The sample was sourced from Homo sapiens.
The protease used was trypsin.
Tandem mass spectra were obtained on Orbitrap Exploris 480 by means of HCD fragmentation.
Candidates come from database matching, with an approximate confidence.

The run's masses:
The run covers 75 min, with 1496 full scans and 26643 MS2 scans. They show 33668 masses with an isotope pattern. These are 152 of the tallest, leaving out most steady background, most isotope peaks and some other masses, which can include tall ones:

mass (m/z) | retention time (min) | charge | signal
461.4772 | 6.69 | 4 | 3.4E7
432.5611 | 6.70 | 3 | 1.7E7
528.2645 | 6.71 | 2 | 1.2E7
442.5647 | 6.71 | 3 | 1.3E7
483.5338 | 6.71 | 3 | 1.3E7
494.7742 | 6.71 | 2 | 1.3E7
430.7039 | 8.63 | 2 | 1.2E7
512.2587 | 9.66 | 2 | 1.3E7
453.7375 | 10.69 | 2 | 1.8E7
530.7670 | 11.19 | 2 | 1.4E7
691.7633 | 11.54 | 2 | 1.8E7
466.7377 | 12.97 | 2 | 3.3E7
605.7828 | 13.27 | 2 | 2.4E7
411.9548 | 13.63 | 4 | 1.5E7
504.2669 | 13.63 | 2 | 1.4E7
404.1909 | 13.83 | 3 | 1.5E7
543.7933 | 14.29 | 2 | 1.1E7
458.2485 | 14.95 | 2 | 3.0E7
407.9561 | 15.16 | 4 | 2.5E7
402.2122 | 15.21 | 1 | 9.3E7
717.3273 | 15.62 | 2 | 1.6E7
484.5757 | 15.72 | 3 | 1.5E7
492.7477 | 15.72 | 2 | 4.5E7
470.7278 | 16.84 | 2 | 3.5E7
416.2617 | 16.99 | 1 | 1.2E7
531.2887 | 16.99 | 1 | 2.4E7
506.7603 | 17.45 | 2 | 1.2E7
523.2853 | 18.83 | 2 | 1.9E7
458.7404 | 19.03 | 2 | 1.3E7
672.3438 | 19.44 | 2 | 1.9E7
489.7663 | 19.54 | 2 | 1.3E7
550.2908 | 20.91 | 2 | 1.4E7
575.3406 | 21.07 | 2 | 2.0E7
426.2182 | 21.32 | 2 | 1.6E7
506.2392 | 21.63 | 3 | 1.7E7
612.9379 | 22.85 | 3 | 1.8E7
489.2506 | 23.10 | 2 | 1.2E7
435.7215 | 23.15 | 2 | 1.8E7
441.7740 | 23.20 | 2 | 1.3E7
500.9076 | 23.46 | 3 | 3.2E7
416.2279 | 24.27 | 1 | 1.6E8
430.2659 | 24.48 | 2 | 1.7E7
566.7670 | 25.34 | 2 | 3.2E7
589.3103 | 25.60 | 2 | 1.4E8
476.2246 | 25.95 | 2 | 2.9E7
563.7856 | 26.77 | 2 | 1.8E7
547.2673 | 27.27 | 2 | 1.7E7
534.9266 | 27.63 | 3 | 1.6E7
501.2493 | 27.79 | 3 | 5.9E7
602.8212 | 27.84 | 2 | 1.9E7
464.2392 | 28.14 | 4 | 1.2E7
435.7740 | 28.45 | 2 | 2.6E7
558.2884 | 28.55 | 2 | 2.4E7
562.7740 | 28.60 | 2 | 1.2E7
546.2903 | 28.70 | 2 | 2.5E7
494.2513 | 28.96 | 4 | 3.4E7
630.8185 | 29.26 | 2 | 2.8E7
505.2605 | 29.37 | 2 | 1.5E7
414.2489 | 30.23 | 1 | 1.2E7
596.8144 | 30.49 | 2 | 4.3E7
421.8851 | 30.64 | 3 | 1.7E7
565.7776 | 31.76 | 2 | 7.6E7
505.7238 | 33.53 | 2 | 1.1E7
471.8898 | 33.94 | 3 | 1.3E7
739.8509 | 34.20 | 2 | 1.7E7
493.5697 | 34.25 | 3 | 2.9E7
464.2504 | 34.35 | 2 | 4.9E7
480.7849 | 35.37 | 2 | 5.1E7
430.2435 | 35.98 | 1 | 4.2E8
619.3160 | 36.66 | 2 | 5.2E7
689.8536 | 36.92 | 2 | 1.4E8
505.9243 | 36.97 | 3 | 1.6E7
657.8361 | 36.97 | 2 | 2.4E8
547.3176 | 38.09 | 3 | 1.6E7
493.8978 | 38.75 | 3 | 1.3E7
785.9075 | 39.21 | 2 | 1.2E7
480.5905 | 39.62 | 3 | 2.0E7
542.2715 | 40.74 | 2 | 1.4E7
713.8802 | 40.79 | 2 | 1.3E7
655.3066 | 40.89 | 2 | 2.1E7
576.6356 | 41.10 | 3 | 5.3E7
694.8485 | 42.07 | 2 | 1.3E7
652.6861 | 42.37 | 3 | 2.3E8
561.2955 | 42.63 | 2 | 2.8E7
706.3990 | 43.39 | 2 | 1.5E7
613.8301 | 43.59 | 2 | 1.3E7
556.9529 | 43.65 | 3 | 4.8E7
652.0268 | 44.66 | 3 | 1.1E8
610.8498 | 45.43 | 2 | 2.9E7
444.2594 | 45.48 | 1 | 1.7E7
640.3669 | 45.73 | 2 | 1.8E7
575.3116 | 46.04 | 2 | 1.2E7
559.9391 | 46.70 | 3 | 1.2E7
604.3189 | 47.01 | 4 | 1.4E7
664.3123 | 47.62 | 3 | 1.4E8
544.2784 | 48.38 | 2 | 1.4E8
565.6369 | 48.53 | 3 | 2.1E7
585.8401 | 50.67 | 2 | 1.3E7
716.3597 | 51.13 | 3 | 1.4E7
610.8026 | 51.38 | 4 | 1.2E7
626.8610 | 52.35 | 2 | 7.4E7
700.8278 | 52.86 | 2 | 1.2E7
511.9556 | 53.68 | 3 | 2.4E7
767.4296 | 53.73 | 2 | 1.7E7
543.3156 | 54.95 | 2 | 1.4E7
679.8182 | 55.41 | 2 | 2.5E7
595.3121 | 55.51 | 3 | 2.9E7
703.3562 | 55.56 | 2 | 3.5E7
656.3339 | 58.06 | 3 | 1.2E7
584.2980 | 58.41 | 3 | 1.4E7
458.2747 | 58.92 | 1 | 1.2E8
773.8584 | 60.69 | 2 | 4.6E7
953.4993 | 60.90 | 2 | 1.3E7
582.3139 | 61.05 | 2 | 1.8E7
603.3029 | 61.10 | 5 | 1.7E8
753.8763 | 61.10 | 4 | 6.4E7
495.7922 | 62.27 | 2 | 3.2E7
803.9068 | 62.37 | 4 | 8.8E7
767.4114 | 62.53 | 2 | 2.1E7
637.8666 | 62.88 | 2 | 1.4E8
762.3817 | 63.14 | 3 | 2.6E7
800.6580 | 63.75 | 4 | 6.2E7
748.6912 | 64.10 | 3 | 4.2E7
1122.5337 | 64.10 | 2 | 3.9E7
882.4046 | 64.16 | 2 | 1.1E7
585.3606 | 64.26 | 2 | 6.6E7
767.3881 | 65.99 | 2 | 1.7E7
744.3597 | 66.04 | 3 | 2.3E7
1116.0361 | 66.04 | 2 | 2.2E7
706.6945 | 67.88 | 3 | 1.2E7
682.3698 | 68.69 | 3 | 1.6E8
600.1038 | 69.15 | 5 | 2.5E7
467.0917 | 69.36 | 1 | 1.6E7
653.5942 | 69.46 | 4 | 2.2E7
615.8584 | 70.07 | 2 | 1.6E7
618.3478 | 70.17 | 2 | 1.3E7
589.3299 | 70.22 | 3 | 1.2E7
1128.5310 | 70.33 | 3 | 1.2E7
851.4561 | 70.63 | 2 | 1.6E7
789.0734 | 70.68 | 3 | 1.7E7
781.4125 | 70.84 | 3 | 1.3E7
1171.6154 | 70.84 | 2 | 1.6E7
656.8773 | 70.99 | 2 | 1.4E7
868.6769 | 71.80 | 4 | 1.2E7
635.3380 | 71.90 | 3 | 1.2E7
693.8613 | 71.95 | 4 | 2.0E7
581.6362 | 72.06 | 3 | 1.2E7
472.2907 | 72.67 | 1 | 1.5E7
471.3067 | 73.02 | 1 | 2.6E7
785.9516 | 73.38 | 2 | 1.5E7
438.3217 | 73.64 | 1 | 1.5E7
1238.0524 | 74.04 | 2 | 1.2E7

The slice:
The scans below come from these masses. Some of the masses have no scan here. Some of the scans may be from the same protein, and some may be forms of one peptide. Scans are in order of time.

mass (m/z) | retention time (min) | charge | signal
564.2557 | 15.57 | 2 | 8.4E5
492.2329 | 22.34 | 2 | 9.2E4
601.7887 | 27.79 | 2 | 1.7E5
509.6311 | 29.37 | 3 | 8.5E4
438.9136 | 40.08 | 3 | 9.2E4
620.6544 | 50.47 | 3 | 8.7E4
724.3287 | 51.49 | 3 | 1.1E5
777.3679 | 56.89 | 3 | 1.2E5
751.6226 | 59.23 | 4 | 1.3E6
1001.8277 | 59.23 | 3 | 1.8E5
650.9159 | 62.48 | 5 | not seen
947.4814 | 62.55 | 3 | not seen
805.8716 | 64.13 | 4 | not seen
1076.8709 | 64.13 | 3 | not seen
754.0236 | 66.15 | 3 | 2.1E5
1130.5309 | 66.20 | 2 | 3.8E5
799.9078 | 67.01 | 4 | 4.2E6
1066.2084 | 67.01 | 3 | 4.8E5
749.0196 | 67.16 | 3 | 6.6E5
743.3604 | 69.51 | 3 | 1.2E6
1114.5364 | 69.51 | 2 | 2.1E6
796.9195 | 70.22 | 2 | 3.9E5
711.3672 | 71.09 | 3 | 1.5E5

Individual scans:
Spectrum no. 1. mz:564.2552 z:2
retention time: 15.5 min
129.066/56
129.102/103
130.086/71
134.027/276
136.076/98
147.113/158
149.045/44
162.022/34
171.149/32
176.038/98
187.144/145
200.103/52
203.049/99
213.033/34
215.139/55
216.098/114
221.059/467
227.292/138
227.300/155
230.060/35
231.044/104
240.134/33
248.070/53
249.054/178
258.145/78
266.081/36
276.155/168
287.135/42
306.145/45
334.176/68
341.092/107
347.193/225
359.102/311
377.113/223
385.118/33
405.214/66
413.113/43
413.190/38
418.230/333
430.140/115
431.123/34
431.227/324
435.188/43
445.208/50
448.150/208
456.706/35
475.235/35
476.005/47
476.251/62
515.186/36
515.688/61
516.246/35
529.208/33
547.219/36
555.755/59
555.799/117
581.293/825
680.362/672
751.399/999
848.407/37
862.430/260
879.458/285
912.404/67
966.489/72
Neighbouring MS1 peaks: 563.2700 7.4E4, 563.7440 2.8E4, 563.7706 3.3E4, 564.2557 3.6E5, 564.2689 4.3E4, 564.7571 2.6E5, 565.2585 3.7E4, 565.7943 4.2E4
Ions assigned: 751.399: y7, 581.293: y5, 680.362: y6, 418.230: y4, 359.102: b3-H2O, 862.430: y8-H2O, 347.193: y3, 377.113: b3, 448.150: b4, 276.155: y2, 147.113: y1, 430.140: b4-H2O, 129.102: y1-H2O, 136.076: imm Y, 258.145: y2-H2O, 130.086: y1-NH3, 334.176: int. AVY, 405.214: int. AVYA, 248.070: b2, 306.145: int. YAA, 435.188: int. YAAE, 547.219: b5, 475.235: y9-H2O++, 230.060: b2-H2O, 431.123: b4-NH3, 529.208: b5-H2O
Suggested sequence: C[+57.0215]SQ[+0.9840]AVYAAEK - 0.35

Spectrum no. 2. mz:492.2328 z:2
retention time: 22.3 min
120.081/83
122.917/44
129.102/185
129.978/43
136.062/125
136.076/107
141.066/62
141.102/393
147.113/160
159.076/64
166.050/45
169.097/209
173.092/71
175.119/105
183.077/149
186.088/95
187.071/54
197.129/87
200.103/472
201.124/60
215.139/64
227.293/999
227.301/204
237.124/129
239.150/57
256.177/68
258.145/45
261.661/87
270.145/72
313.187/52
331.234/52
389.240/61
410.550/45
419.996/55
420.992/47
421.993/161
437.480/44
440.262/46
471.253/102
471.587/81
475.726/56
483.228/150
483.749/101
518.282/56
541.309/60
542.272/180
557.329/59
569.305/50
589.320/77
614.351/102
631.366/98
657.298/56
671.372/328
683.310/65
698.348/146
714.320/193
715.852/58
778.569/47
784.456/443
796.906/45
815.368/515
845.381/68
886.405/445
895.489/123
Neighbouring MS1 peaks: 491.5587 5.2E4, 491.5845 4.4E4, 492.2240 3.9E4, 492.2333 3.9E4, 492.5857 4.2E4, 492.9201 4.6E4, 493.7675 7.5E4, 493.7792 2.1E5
Ions assigned: 815.368: y7, 886.405: y8, 141.102: a2, 169.097: b2, 714.320: y6, 542.272: y4, 483.228: prec-H2O++, 136.076: imm Y, 175.119: y1, 120.081: imm F, 270.145: b3, 657.298: y5
Suggested sequence: PATGDFGYR - 0.99

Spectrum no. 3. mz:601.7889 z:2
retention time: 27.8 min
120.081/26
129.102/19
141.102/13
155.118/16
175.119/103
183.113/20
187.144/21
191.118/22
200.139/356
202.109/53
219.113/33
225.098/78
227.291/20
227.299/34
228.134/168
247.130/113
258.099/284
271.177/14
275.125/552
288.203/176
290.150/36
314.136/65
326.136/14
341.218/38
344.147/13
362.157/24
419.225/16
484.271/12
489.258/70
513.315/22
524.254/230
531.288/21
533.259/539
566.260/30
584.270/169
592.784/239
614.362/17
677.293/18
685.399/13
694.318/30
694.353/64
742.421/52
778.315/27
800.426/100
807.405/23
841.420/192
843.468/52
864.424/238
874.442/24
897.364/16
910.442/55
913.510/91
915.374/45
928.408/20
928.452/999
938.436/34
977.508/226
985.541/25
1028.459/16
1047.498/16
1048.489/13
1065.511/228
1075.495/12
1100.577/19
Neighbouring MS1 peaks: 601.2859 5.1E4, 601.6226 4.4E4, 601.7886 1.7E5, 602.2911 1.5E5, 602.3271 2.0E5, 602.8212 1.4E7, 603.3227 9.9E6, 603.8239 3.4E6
Ions assigned: 928.452: y7, 275.125: b2, 533.259: y8++, 592.784: prec-H2O++, 524.254: y8-H2O++, 1065.511: y8, 841.420: y6, 288.203: y2, 247.130: a2, 175.119: y1, 225.098: int. HS, 694.353: y5, 910.442: y7-H2O, 915.374: b7, 120.081: imm F, 362.157: b3, 531.288: y4, 1047.498: y8-H2O, 897.364: b7-H2O, 1028.459: b8, 271.177: y2-NH3, 344.147: b3-H2O, 1048.489: y8-NH3
Suggested sequence: HHSFYNELR - 0.99

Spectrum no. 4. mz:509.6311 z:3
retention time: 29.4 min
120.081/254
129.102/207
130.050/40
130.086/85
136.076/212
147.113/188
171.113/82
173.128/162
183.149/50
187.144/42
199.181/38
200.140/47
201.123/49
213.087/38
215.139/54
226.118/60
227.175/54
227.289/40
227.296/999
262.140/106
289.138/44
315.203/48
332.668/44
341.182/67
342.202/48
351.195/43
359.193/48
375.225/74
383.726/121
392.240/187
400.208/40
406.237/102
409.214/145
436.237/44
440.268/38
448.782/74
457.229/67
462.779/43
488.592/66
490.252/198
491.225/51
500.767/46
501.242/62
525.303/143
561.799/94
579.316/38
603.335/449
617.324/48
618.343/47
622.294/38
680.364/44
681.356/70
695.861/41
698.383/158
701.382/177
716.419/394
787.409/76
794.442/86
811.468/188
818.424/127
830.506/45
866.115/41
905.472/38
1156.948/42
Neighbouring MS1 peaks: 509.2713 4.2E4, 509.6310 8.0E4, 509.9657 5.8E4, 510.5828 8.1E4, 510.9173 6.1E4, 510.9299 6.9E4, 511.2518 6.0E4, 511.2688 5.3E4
Ions assigned: 603.335: y5, 716.419: y6, 129.102: b2++, 490.252: y4, 147.113: y1, 811.468: b7, 698.383: b6, 262.140: y2, 406.237: b7++, 794.442: b7-NH3, 130.086: y1-NH3, 375.225: y3, 681.356: b6-NH3, 341.182: b6-NH3++, 457.229: int. IDLD, 342.202: int. IID, 462.779: b8++
Suggested sequence: KKPTENIIIDLDK - 0.99

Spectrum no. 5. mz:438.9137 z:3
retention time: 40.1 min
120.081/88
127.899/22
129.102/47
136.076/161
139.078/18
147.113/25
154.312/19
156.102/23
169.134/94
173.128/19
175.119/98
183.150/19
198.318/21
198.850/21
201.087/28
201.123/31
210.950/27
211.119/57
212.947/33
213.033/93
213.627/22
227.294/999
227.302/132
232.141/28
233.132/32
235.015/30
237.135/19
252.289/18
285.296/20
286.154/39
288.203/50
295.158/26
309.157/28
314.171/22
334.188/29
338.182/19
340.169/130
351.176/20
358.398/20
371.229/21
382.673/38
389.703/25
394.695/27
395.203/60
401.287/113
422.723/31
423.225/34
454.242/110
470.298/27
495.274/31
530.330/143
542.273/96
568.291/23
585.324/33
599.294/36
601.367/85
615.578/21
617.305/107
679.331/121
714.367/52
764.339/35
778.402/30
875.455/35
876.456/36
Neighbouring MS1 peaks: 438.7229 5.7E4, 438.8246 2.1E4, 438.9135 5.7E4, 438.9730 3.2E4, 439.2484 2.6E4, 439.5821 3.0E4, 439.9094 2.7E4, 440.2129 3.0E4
Ions assigned: 530.330: y4, 401.287: y3, 175.119: y1, 601.367: y5, 714.367: b6, 288.203: y2, 423.225: y7++, 585.324: b5, 470.298: b4, 371.229: b3
Suggested sequence: KLEVN[+0.9840]EAELLR - 0.99

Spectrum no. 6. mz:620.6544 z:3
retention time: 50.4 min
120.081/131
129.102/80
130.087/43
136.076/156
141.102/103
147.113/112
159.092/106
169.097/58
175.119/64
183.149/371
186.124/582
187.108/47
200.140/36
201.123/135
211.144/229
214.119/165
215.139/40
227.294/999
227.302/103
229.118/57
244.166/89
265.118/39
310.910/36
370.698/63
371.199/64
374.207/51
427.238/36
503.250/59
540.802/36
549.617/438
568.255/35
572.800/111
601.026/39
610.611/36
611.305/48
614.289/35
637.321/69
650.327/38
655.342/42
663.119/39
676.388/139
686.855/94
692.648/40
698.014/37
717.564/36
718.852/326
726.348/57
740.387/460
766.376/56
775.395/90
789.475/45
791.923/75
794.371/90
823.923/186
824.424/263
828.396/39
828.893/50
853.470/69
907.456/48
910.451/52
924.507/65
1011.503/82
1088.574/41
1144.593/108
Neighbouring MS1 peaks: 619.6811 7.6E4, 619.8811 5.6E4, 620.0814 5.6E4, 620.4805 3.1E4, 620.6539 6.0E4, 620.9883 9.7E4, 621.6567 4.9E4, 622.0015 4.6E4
Ions assigned: 186.124: a2, 740.387: y6, 549.617: y14+++, 718.852: y12++, 824.424: y14++ iso1, 823.923: y14++, 214.119: b2, 136.076: imm Y, 676.388: y6-CH4SO, 572.800: y10++, 1144.593: y10, 686.855: y12-CH4SO++, 775.395: y13++, 791.923: y14-CH4SO++, 637.321: y11++, 853.470: y7, 924.507: y8, 175.119: y1, 370.698: y6++, 503.250: int. PIYE, 374.207: int. PIY, 789.475: y7-CH4SO, 427.238: y7++, 540.802: y10-CH4SO++
Suggested sequence: NVPIYEGYALPHAIM[+15.9949]R - 0.90 or NVPIYEGYALP[+15.9949]HAIMR - 0.10

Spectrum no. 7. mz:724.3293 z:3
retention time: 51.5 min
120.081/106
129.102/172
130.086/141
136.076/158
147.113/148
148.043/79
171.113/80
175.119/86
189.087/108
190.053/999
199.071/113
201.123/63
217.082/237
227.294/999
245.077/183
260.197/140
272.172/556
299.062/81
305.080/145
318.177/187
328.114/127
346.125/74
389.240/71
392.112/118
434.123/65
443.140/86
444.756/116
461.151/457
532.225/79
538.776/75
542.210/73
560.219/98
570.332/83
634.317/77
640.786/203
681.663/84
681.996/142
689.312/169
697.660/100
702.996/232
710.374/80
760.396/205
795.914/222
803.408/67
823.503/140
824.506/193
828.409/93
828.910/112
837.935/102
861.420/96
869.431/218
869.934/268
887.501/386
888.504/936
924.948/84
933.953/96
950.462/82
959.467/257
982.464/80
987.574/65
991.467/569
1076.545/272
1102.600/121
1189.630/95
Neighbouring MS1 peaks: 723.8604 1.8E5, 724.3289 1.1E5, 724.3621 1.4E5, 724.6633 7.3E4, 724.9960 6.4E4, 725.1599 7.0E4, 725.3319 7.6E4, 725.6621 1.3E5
Ions assigned: 190.053: b1, 991.467: y17++, 1076.545: y9, 869.934: y15++ iso1, 959.467: y17-CH4SO++, 702.996: prec-CH4SO+++, 795.914: y14++, 869.431: y15++, 760.396: y13++, 129.102: y1-H2O, 147.113: y1, 305.080: b2, 130.086: y1-NH3, 260.197: y2, 392.112: int. DEM[+15.9949], 933.953: y16++, 861.420: y7, 1189.630: y10, 924.948: y16-H2O++, 982.464: y17-H2O++, 538.776: y9++, 389.240: y3, 434.123: b3
Suggested sequence: [+42.0106]-M[+15.9949]DEM[+15.9949]ATTQISKDELDELK - 0.99
Probable second peptide in the scan: DTEDVPM[+15.9949]ILVGNK/2 at m/z 723.86, with 217.082: b2, 318.177: y3, 346.125: b3, 461.151: b4, 560.219: b5, 887.501: y8

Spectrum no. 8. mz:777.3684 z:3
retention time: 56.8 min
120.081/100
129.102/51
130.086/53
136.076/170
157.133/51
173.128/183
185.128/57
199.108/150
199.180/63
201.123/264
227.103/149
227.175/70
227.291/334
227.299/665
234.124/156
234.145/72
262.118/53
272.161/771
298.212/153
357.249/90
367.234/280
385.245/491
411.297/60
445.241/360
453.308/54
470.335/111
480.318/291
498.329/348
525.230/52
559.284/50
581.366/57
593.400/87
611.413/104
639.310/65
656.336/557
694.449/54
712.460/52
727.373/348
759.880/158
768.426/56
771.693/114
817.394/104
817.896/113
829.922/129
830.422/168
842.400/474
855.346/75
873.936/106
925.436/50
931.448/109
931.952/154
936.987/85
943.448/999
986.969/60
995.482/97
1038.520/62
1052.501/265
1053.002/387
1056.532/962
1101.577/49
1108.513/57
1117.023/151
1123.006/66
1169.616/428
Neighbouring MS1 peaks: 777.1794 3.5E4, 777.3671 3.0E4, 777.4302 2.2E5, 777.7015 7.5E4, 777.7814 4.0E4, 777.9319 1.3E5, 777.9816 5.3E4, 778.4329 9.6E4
Ions assigned: 1053.002: y17++ iso1, 1052.501: y17++, 759.880: y12++, 931.952: y15++ iso1, 1117.023: y18++, 199.108: a2, 227.103: b2, 771.693: prec-NH3+++, 817.896: y13++ iso1, 931.448: y15++, 873.936: y14++, 817.394: y13++, 995.482: y16++, 986.969: y16-NH3++, 1108.513: y18-NH3++
Suggested sequence: PENQDIDWTLLEGETREER - 0.90

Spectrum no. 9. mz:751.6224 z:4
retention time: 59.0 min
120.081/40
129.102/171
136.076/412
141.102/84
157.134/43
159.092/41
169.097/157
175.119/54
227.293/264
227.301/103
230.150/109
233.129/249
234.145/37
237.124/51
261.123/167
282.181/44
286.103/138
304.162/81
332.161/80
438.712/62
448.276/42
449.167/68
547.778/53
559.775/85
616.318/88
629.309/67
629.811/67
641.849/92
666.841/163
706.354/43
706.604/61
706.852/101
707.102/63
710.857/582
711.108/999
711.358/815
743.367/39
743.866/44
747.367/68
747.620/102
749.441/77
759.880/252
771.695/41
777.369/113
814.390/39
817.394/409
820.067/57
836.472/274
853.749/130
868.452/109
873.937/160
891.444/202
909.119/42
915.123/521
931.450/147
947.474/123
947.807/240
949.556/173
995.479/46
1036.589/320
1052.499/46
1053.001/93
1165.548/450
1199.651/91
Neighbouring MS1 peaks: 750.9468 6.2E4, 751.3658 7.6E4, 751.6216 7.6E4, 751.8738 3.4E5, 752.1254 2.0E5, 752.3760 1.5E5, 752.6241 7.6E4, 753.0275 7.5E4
Against scan 8, the neutral mass is about 673.38 Da heavier. Recurring here: that scan's y12++, y13++, y14++, y15++, y16++ and y17++.
Ions assigned: 711.108: y24++++ iso1, 711.358: y24++++ iso2, 710.857: y24++++, 915.123: y23+++, 1165.548: y19++, 136.076: imm Y, 817.394: y13++, 759.880: y12++, 233.129: a2, 947.807: y24+++ iso1, 891.444: y22+++, 261.123: b2, 666.841: y11++, 873.937: y14++, 169.097: int. PA, 931.450: y15++, 853.749: y21+++, 947.474: y24+++, 777.369: y19+++, 230.150: int. TK, 747.620: prec-NH3++++ iso1, 1053.001: y17++ iso1, 616.318: y10++, 559.775: y9++, 141.102: int. PA-CO, 304.162: y2, 332.161: b3, 747.367: prec-NH3++++, 629.811: b11++ iso1, 629.309: b11++, 438.712: y7++, 820.067: y20+++, 175.119: y1, 995.479: y16++, 1052.499: y17++, 282.181: int. PAL, 743.866: b13++ iso1, 159.092: imm W, 743.367: b13++
Suggested sequence: YPALTKPENQDIDWTLLEGETREER - 0.99

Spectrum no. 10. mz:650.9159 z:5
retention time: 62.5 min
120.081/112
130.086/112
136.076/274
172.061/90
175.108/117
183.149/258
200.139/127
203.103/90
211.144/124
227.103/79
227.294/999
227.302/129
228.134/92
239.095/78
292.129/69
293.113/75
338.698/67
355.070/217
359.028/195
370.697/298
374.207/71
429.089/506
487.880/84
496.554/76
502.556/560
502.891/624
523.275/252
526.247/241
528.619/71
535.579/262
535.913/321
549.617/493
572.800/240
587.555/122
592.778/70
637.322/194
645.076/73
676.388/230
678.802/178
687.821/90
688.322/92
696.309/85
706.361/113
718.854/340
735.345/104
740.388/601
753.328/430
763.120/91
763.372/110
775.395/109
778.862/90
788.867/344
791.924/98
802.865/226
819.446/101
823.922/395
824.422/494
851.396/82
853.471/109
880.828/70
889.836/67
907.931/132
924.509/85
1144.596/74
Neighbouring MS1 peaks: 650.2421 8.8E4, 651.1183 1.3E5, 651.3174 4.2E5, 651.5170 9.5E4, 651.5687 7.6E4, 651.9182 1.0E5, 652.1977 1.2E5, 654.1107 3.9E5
Ions assigned: 740.388: y6, 824.422: y14++ iso1, 549.617: y14+++, 753.328: b15++, 823.922: y14++, 718.854: y12++, 370.697: y6++, 136.076: imm Y, 572.800: y10++, 676.388: y6-CH4SO, 802.865: b16++, 637.322: y11++, 907.931: b18++, 175.108: a2, 853.471: y7, 775.395: y13++, 791.924: y14-CH4SO++, 203.103: b2, 696.309: b14++, 924.509: y8, 851.396: b17++, 1144.596: y10, 374.207: int. PIY, 292.129: int. GYA, 338.698: y6-CH4SO++
Suggested sequence: TTGIVLDSGDGVTHNVPIYEGYALPHAIM[+15.9949]R and a calcium ion in place of two protons (+37.947 Da), position not fixed by the fragments - 0.30 or TTGIVLDSGDGVTHNVPIYEGYALP[+15.9949]HAIMR and a calcium ion in place of two protons (+37.947 Da), position not fixed by the fragments - 0.05

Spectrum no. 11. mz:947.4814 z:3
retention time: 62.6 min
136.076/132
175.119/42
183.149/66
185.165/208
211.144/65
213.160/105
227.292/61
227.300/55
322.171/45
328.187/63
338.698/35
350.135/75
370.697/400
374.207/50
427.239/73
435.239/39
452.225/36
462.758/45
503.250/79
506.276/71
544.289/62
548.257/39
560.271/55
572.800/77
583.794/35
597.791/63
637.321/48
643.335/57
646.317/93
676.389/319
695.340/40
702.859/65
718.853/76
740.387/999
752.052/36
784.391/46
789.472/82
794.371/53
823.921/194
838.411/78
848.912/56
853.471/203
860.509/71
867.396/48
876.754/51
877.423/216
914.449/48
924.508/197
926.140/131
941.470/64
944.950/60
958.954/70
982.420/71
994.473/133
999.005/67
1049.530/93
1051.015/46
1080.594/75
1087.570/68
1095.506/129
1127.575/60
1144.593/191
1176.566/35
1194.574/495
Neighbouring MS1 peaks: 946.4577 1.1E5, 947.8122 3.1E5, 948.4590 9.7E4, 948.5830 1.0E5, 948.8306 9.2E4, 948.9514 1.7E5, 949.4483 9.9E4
Compared with scan 6, this peptide measures about 980.48 Da heavier. Shared peaks include scan 6's y7, y7++, y8, y10, y10++, y11++, y12++ and y14++. Moved by the same mass: that scan's b2 to 1194.574 (b12 here).
Ions assigned: 740.387: y6, 1194.574: b12, 370.697: y6++, 676.389: y6-CH4SO, 877.423: b17++, 185.165: a2, 853.471: y7, 924.508: y8, 823.921: y14++, 1144.593: y10, 994.473: b19++, 136.076: imm Y, 926.140: prec-CH4SO+++, 1095.506: b11, 213.160: b2, 646.317: b13++, 1049.530: y18++, 789.472: y7-CH4SO, 503.250: int. PIYE, 838.411: y23+++, 572.800: y10++, 718.853: y12++, 1080.594: y10-CH4SO, 350.135: int. YEG, 427.239: y7++, 506.276: y4, 860.509: y8-CH4SO, 958.954: b18++, 1087.570: y9, 999.005: y17++, 183.149: int. PI-CO, 211.144: int. PI, 702.859: b14++, 941.470: prec-H2O+++, 597.791: b12++, 328.187: b3, 544.289: y9++, 1127.575: y20++, 643.335: y5, 848.912: b16++, 560.271: int. PIYEG, 876.754: y24+++, 374.207: int. PIY, 914.449: y25+++, 637.321: y11++, 1051.015: b20++, 784.391: b15++, 322.171: y5++, 462.758: y8++, 175.119: y1, 548.257: b11++, 435.239: y3, 452.225: int. VTHN, 338.698: y6-CH4SO++, 1176.566: b12-H2O
Suggested sequence: VLDSGDGVTHNVPIYEGYALPHAIM[+15.9949]R - 0.90

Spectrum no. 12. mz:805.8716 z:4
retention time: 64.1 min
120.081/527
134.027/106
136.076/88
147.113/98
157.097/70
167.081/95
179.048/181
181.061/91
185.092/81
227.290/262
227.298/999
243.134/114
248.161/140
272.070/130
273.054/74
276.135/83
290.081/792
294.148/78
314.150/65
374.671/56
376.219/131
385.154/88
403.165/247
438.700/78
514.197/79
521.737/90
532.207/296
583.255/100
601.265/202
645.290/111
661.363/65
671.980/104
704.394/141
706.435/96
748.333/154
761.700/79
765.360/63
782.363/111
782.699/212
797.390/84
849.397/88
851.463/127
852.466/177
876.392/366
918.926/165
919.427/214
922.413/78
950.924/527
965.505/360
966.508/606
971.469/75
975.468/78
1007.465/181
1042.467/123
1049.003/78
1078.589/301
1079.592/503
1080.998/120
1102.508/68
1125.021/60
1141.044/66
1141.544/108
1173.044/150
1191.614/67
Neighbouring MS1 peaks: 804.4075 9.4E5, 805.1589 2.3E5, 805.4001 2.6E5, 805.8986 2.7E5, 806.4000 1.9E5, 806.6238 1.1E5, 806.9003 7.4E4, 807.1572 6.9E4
Ions assigned: 120.081: imm F, 950.924: y17++, 876.392: b7, 919.427: y17-CH4SO++ iso1, 782.699: y21+++ iso1, 601.265: b5, 1007.465: y18++, 918.926: y17-CH4SO++, 748.333: b6, 1173.044: y21++, 1042.467: b9-H2O, 1080.998: y19++, 782.363: y21+++, 1141.544: y21-CH4SO++ iso1, 671.980: y18+++, 583.255: b5-H2O, 147.113: y1, 136.076: imm Y, 294.148: y2, 1049.003: y19-CH4SO++, 922.413: y16++, 975.468: y18-CH4SO++, 1102.508: y9, 1141.044: y21-CH4SO++
Suggested sequence: C[+57.0215]PETLFQPSFIGM[+15.9949]ESAGIHETTYNSIM[+15.9949]K - 0.65 or C[+57.0215]EPTLFQPSFIGM[+15.9949]ESAGIHETTYNSIM[+15.9949]K - 0.25
Probable second peptide in the scan: C[+57.0215]QLEINFNTLQTK/2 at m/z 804.91, with 248.161: y2, 376.219: y3, 704.394: y6, 851.463: y7, 965.505: y8, 1078.589: y9

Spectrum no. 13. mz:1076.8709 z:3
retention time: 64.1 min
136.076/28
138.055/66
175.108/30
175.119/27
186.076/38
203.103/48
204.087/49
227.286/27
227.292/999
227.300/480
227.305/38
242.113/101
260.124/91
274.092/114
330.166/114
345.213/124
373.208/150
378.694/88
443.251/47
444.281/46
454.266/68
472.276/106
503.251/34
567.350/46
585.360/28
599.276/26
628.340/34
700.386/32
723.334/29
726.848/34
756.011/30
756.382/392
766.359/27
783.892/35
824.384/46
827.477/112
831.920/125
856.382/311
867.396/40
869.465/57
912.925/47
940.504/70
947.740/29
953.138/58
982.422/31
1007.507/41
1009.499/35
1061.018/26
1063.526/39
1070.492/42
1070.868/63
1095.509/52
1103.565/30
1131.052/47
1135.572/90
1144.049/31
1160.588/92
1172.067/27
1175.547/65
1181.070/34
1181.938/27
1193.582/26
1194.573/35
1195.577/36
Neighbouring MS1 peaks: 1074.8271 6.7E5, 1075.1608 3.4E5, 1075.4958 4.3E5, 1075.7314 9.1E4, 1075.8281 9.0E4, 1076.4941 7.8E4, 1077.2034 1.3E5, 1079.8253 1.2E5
Ions assigned: 756.382: y6, 373.208: b4, 831.920: y14++, 345.213: a4, 330.166: y5++, 472.276: b5, 242.113: b3-H2O, 1160.588: y10, 260.124: b3, 1135.572: y20++, 378.694: y6++, 940.504: y8, 454.266: b5-H2O, 1070.868: prec-H2O+++, 869.465: y7, 203.103: b2, 567.350: b6-H2O, 444.281: a5, 1063.526: b21++, 1009.499: y28+++, 783.892: b16++, 726.848: y12++, 503.251: int. PIYE, 700.386: b7, 175.108: a2, 1103.565: y9, 723.334: int. PIYEGY, 136.076: imm Y, 585.360: b6, 1172.067: b23-NH3++, 175.119: y1
Suggested sequence: TTGIVLDSGDGVTHNVPIYEGYALPHAIM[+31.9898]R - 0.85

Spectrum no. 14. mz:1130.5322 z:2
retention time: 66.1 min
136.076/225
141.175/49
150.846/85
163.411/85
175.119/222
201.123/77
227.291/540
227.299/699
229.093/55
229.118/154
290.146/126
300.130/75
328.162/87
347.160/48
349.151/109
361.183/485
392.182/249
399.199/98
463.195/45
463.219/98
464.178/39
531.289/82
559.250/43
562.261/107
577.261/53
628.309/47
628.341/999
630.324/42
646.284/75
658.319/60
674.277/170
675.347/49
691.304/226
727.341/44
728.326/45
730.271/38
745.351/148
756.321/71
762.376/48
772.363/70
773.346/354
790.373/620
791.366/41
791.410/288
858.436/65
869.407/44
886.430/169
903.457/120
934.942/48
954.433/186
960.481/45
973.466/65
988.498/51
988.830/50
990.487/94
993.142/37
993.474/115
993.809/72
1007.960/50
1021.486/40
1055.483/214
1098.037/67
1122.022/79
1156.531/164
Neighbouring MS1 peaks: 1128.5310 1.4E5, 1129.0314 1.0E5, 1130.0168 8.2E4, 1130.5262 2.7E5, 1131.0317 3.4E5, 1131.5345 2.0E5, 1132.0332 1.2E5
Ions assigned: 628.341: y6, 790.373: b7, 361.183: y3, 773.346: b7-NH3, 791.410: y7, 392.182: b3, 691.304: b6, 136.076: imm Y, 175.119: y1, 1055.483: y9, 954.433: y8, 674.277: b6-NH3, 886.430: b8-NH3, 1156.531: y10, 229.118: b2, 290.146: y2, 903.457: b8, 349.151: int. YAN, 463.219: b4, 399.199: int. ANNV, 990.487: b9, 328.162: int. NNV, 531.289: y5, 1122.022: prec-NH3++, 201.123: a2, 300.130: int. ANN, 772.363: b7-H2O, 973.466: b9-NH3, 229.093: int. NN, 577.261: b5, 1007.960: y19-NH3++, 762.376: a7, 934.942: y18++, 463.195: int. YANN, 727.341: y14-NH3++, 559.250: b5-H2O
Suggested sequence: DLYANNVLSGGTTM[+31.9898]YPGIADR - 0.90

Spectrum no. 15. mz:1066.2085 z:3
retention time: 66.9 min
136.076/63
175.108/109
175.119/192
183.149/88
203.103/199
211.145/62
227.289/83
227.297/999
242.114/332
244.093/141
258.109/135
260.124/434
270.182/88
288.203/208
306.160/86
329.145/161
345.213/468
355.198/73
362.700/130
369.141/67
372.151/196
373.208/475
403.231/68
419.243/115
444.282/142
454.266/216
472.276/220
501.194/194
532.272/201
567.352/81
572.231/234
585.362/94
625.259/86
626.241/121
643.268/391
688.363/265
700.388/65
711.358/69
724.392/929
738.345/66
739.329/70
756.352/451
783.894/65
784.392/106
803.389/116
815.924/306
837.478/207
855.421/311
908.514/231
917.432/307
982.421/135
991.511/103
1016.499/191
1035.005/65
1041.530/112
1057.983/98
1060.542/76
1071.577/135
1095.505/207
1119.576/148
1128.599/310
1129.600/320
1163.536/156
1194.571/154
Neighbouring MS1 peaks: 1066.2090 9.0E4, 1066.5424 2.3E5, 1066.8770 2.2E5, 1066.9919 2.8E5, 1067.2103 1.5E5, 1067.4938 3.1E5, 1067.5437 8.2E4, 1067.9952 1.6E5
Relative to scan 13, this peptide measures about 31.99 Da lighter. Recurring here: scan 13's b2, b3, b4, b5, b6, b7, b16++ and y1. Shifted by that mass, divided by the ion's charge: scan 13's y6 to 724.392, y6++ to 362.700, y7 to 837.478, y8 to 908.514, y9 to 1071.577.
Ions assigned: 724.392: y6, 373.208: b4, 345.213: a4, 260.124: b3, 242.114: b3-H2O, 1129.600: y10 iso1, 1128.599: y10, 815.924: y14++, 908.514: y8, 472.276: b5, 454.266: b5-H2O, 837.478: y7, 203.103: b2, 175.119: y1, 329.145: int. GDGV, 1119.576: y20++, 444.282: a5, 1071.577: y9, 362.700: y6++, 419.243: y3, 1041.530: y18++, 175.108: a2, 784.392: b16++ iso1, 585.362: b6, 183.149: int. PI-CO, 270.182: int. GIV, 306.160: y2, 567.352: b6-H2O, 1060.542: prec-NH3+++, 355.198: b4-H2O, 700.388: b7, 1035.005: b20++, 783.894: b16++, 136.076: imm Y, 211.145: int. PI
Suggested sequence: TTGIVLDSGDGVTHNVPIYEGYALPHAIMR - 0.99
Probable second peptide in the scan: DQQEAALVDM[+15.9949]VNDGVEDLR/2 at m/z 1066.99, with 244.093: b2, 288.203: y2, 372.151: b3, 403.231: y3, 501.194: b4, 532.272: y4, 572.231: b5, 643.268: b6, 688.363: y6, 756.352: b7, 803.389: y7, 855.421: b8, 917.432: y8, 1016.499: y9, 1163.536: y10

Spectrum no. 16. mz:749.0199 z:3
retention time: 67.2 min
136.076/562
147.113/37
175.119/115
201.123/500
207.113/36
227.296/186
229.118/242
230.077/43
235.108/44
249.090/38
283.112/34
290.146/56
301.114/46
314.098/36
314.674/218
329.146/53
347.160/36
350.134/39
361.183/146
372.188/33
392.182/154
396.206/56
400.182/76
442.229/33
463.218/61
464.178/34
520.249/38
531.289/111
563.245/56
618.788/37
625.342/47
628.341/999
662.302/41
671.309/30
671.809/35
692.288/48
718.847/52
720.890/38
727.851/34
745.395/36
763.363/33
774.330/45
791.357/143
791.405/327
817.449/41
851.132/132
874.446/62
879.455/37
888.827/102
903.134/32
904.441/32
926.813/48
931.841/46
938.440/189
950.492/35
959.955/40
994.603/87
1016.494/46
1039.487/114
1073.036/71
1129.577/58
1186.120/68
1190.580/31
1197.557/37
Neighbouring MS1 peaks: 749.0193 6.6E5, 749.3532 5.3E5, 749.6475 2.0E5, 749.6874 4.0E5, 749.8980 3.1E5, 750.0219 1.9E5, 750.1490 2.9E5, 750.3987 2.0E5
Relative to scan 14, this peptide measures about 15.01 Da lighter. The peaks in common include that scan's b3, b4, y1, y2, y3, y5, y6 and y7.
Ions assigned: 628.341: y6, 136.076: imm Y, 201.123: a2, 791.405: y7, 229.118: b2, 314.674: y6++, 938.440: y8, 392.182: b3, 361.183: y3, 791.357: b7, 175.119: y1, 1039.487: y9, 531.289: y5, 400.182: int. AN[+0.9840]NV, 874.446: y8-CH4SO, 463.218: b4, 290.146: y2, 396.206: y7++, 329.146: int. N[+0.9840]NV, 718.847: y14-H2O++, 692.288: b6, 301.114: int. AN[+0.9840]N, 774.330: b7-NH3, 235.108: int. YA, 230.077: int. N[+0.9840]N, 662.302: y13-H2O++, 350.134: int. YAN[+0.9840], 520.249: y9++, 249.090: int. TM[+15.9949], 618.788: y12-H2O++, 1197.557: y11, 207.113: int. YA-CO, 671.809: y13++ iso1, 727.851: y14++, 464.178: int. YAN[+0.9840]N, 763.363: a7, 442.229: int. N[+0.9840]NVL, 904.441: b8, 1190.580: y12-CH4SO, 671.309: y13++
Suggested sequence: DLYAN[+0.9840]NVLSGGTTM[+15.9949]YPGIADR - 0.65 or DLYANN[+0.9840]VLSGGTTM[+15.9949]YPGIADR - 0.35

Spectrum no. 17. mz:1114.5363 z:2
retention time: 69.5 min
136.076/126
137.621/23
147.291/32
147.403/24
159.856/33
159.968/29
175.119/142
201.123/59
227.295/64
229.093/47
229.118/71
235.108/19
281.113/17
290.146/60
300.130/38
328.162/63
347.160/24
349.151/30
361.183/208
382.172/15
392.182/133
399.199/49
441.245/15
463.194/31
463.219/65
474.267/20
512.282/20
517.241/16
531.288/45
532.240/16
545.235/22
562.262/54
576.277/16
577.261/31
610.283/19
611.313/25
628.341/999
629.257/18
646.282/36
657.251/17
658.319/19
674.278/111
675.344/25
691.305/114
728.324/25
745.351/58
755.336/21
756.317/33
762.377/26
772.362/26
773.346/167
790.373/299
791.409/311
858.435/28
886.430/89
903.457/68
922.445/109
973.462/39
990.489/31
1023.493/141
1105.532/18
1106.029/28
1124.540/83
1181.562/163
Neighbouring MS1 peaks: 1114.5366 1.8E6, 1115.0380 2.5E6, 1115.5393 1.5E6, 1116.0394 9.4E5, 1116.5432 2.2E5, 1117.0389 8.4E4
Compared with scan 14, this peptide measures about 31.99 Da lighter. Shared peaks include scan 14's b8, b9, y1, y2, y3, y5, y6 and y7. Shifted by that mass: scan 14's y8 to 922.445, y9 to 1023.493, y10 to 1124.540.
Ions assigned: 628.341: y6, 791.409: y7, 790.373: b7, 361.183: y3, 773.346: b7-NH3, 1181.562: y11, 175.119: y1, 1023.493: y9, 392.182: b3, 136.076: imm Y, 691.305: b6, 674.278: b6-NH3, 922.445: y8, 886.430: b8-NH3, 1124.540: y10, 229.118: b2, 903.457: b8, 463.219: b4, 328.162: int. NNV, 290.146: y2, 201.123: a2, 399.199: int. ANNV, 229.093: int. NN, 531.288: y5, 973.462: b9-NH3, 300.130: int. ANN, 577.261: b5, 463.194: int. YANN, 990.489: b9, 349.151: int. YAN, 1106.029: prec-NH3++, 762.377: a7, 772.362: b7-H2O, 611.313: y6-NH3, 474.267: y4, 235.108: int. YA, 1105.532: prec-H2O++, 441.245: int. NNVL
Suggested sequence: DLYANNVLSGGTTMYPGIADR - 0.99

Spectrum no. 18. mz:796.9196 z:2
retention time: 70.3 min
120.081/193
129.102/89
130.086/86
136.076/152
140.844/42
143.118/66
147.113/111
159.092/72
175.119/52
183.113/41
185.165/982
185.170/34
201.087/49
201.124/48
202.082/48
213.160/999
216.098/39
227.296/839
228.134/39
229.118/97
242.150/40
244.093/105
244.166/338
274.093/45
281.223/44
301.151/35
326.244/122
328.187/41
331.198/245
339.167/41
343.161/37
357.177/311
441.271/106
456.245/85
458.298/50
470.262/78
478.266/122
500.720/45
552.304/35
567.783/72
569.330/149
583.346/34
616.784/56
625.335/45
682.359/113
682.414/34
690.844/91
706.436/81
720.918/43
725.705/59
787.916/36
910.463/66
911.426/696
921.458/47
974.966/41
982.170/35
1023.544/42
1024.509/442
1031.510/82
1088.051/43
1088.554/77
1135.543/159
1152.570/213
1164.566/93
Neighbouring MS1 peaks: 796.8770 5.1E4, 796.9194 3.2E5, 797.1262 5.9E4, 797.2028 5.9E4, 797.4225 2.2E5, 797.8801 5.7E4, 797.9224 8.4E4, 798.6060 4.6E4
Ions assigned: 213.160: b2, 185.165: a2, 911.426: y8, 1024.509: y9, 244.166: y2, 357.177: int. IDQ, 331.198: y3, 1152.570: y10, 120.081: imm F, 1135.543: y10-NH3, 569.330: b5, 478.266: y4, 326.244: b3, 682.359: y6, 147.113: y1, 441.271: b4, 244.093: int. DQ, 229.118: int. ID, 690.844: y12++, 129.102: y1-H2O, 130.086: y1-NH3, 456.245: int. VIDQ, 470.262: int. IDQI, 567.783: y10-H2O++, 201.124: int. ID-CO, 625.335: y5, 328.187: int. VID, 242.150: int. QI, 216.098: int. DQ-CO, 343.161: int. IDN, 787.916: prec-H2O++, 552.304: b5-NH3, 682.414: b6
Suggested sequence: LVIDQIDNGFFSPK - 0.99

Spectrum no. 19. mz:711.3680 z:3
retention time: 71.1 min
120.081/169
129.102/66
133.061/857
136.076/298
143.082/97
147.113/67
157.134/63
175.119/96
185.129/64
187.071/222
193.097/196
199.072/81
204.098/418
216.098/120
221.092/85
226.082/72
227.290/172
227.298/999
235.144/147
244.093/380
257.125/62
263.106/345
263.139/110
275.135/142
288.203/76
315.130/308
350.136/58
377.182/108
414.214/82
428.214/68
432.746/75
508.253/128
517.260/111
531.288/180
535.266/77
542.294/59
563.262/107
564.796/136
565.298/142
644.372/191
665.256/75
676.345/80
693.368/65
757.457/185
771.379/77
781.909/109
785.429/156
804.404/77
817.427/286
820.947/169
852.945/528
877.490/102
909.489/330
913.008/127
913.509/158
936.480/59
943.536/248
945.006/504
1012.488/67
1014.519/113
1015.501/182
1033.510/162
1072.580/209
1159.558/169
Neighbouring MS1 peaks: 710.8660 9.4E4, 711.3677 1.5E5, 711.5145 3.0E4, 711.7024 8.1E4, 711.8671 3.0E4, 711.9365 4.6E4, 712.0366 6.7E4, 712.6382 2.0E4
Ions assigned: 852.945: y15++, 945.006: y17++, 244.093: b2, 909.489: y16++, 315.130: b3, 817.427: y14++, 820.947: y15-CH4SO++, 913.509: y17-CH4SO++ iso1, 785.429: y14-CH4SO++, 913.008: y17-CH4SO++, 216.098: a2, 781.909: y13++, 877.490: y16-CH4SO++, 226.082: b2-H2O, 428.214: b4, 147.113: y1, 129.102: y1-H2O
Suggested sequence: NEALAALLRDGETLEELM[+15.9949]K - 0.90
Probable second peptide in the scan: GYEEWLLNEIR/2 at m/z 711.36, with 175.119: y1, 221.092: b2, 288.203: y2, 350.136: b3, 531.288: y4, 644.372: y5, 665.256: b5, 757.457: y6, 943.536: y7, 1072.580: y8

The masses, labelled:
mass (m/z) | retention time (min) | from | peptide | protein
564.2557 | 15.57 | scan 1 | C[+57.0215]SQ[+0.9840]AVYAAEK (only a guess) | CSRP1, if the peptide is right
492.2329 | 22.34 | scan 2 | PATGDFGYR | TNS2
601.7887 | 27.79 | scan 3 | HHSFYNELR | ACTA2 (or a close relative)
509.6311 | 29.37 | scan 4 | KKPTENIIIDLDK | VCAN
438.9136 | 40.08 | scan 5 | KLEVN[+0.9840]EAELLR | CAVIN1
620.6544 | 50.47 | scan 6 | NVPIYEGYALPHAIM[+15.9949]R (site uncertain) | ACTA2 (or a close relative)
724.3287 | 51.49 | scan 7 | [+42.0106]-M[+15.9949]DEM[+15.9949]ATTQISKDELDELK | PLS3
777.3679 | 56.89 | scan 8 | PENQDIDWTLLEGETREER | PLS3
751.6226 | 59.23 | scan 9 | YPALTKPENQDIDWTLLEGETREER | PLS3
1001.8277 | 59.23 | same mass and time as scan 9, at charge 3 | YPALTKPENQDIDWTLLEGETREER | PLS3
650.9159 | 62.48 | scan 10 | TTGIVLDSGDGVTHNVPIYEGYALPHAIM[+15.9949]R and a calcium ion in place of two protons (+37.947 Da), position not fixed by the fragments (only a guess) | ACTA2 (or a close relative), if the peptide is right
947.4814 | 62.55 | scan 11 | VLDSGDGVTHNVPIYEGYALPHAIM[+15.9949]R | ACTA2 (or a close relative)
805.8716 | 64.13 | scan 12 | C[+57.0215]PETLFQPSFIGM[+15.9949]ESAGIHETTYNSIM[+15.9949]K (uncertain) | ACTA2 (or a close relative), if the peptide is right
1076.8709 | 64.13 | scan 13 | TTGIVLDSGDGVTHNVPIYEGYALPHAIM[+31.9898]R | ACTA2 (or a close relative)
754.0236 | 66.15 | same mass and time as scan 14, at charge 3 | DLYANNVLSGGTTM[+31.9898]YPGIADR | ACTA2 (or a close relative)
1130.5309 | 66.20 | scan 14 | DLYANNVLSGGTTM[+31.9898]YPGIADR | ACTA2 (or a close relative)
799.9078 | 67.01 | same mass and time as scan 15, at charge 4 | TTGIVLDSGDGVTHNVPIYEGYALPHAIMR | ACTA2 (or a close relative)
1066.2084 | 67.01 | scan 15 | TTGIVLDSGDGVTHNVPIYEGYALPHAIMR | ACTA2 (or a close relative)
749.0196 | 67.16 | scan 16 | DLYAN[+0.9840]NVLSGGTTM[+15.9949]YPGIADR (site uncertain) | ACTA2 (or a close relative)
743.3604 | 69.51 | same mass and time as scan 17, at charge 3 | DLYANNVLSGGTTMYPGIADR | ACTA2 (or a close relative)
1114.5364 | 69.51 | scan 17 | DLYANNVLSGGTTMYPGIADR | ACTA2 (or a close relative)
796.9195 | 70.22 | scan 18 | LVIDQIDNGFFSPK | PYGL
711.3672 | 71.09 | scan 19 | NEALAALLRDGETLEELM[+15.9949]K | PLS3

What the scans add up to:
- Scans 3, 6, 11, 13, 14, 15, 16 and 17: 5 peptides of Actin, aortic smooth muscle (ACTA2, P62736). These scans cover residues 89-97, 150-179 and 294-314 of its 377 residues. Each could also come from a close relative. Scans 10 and 12 may belong here too.
- Scans 7, 8, 9 and 19: 4 peptides of Plastin-3 (PLS3, P13797). These scans cover residues 1-18, 248-266 and 377-401 of its 630 residues.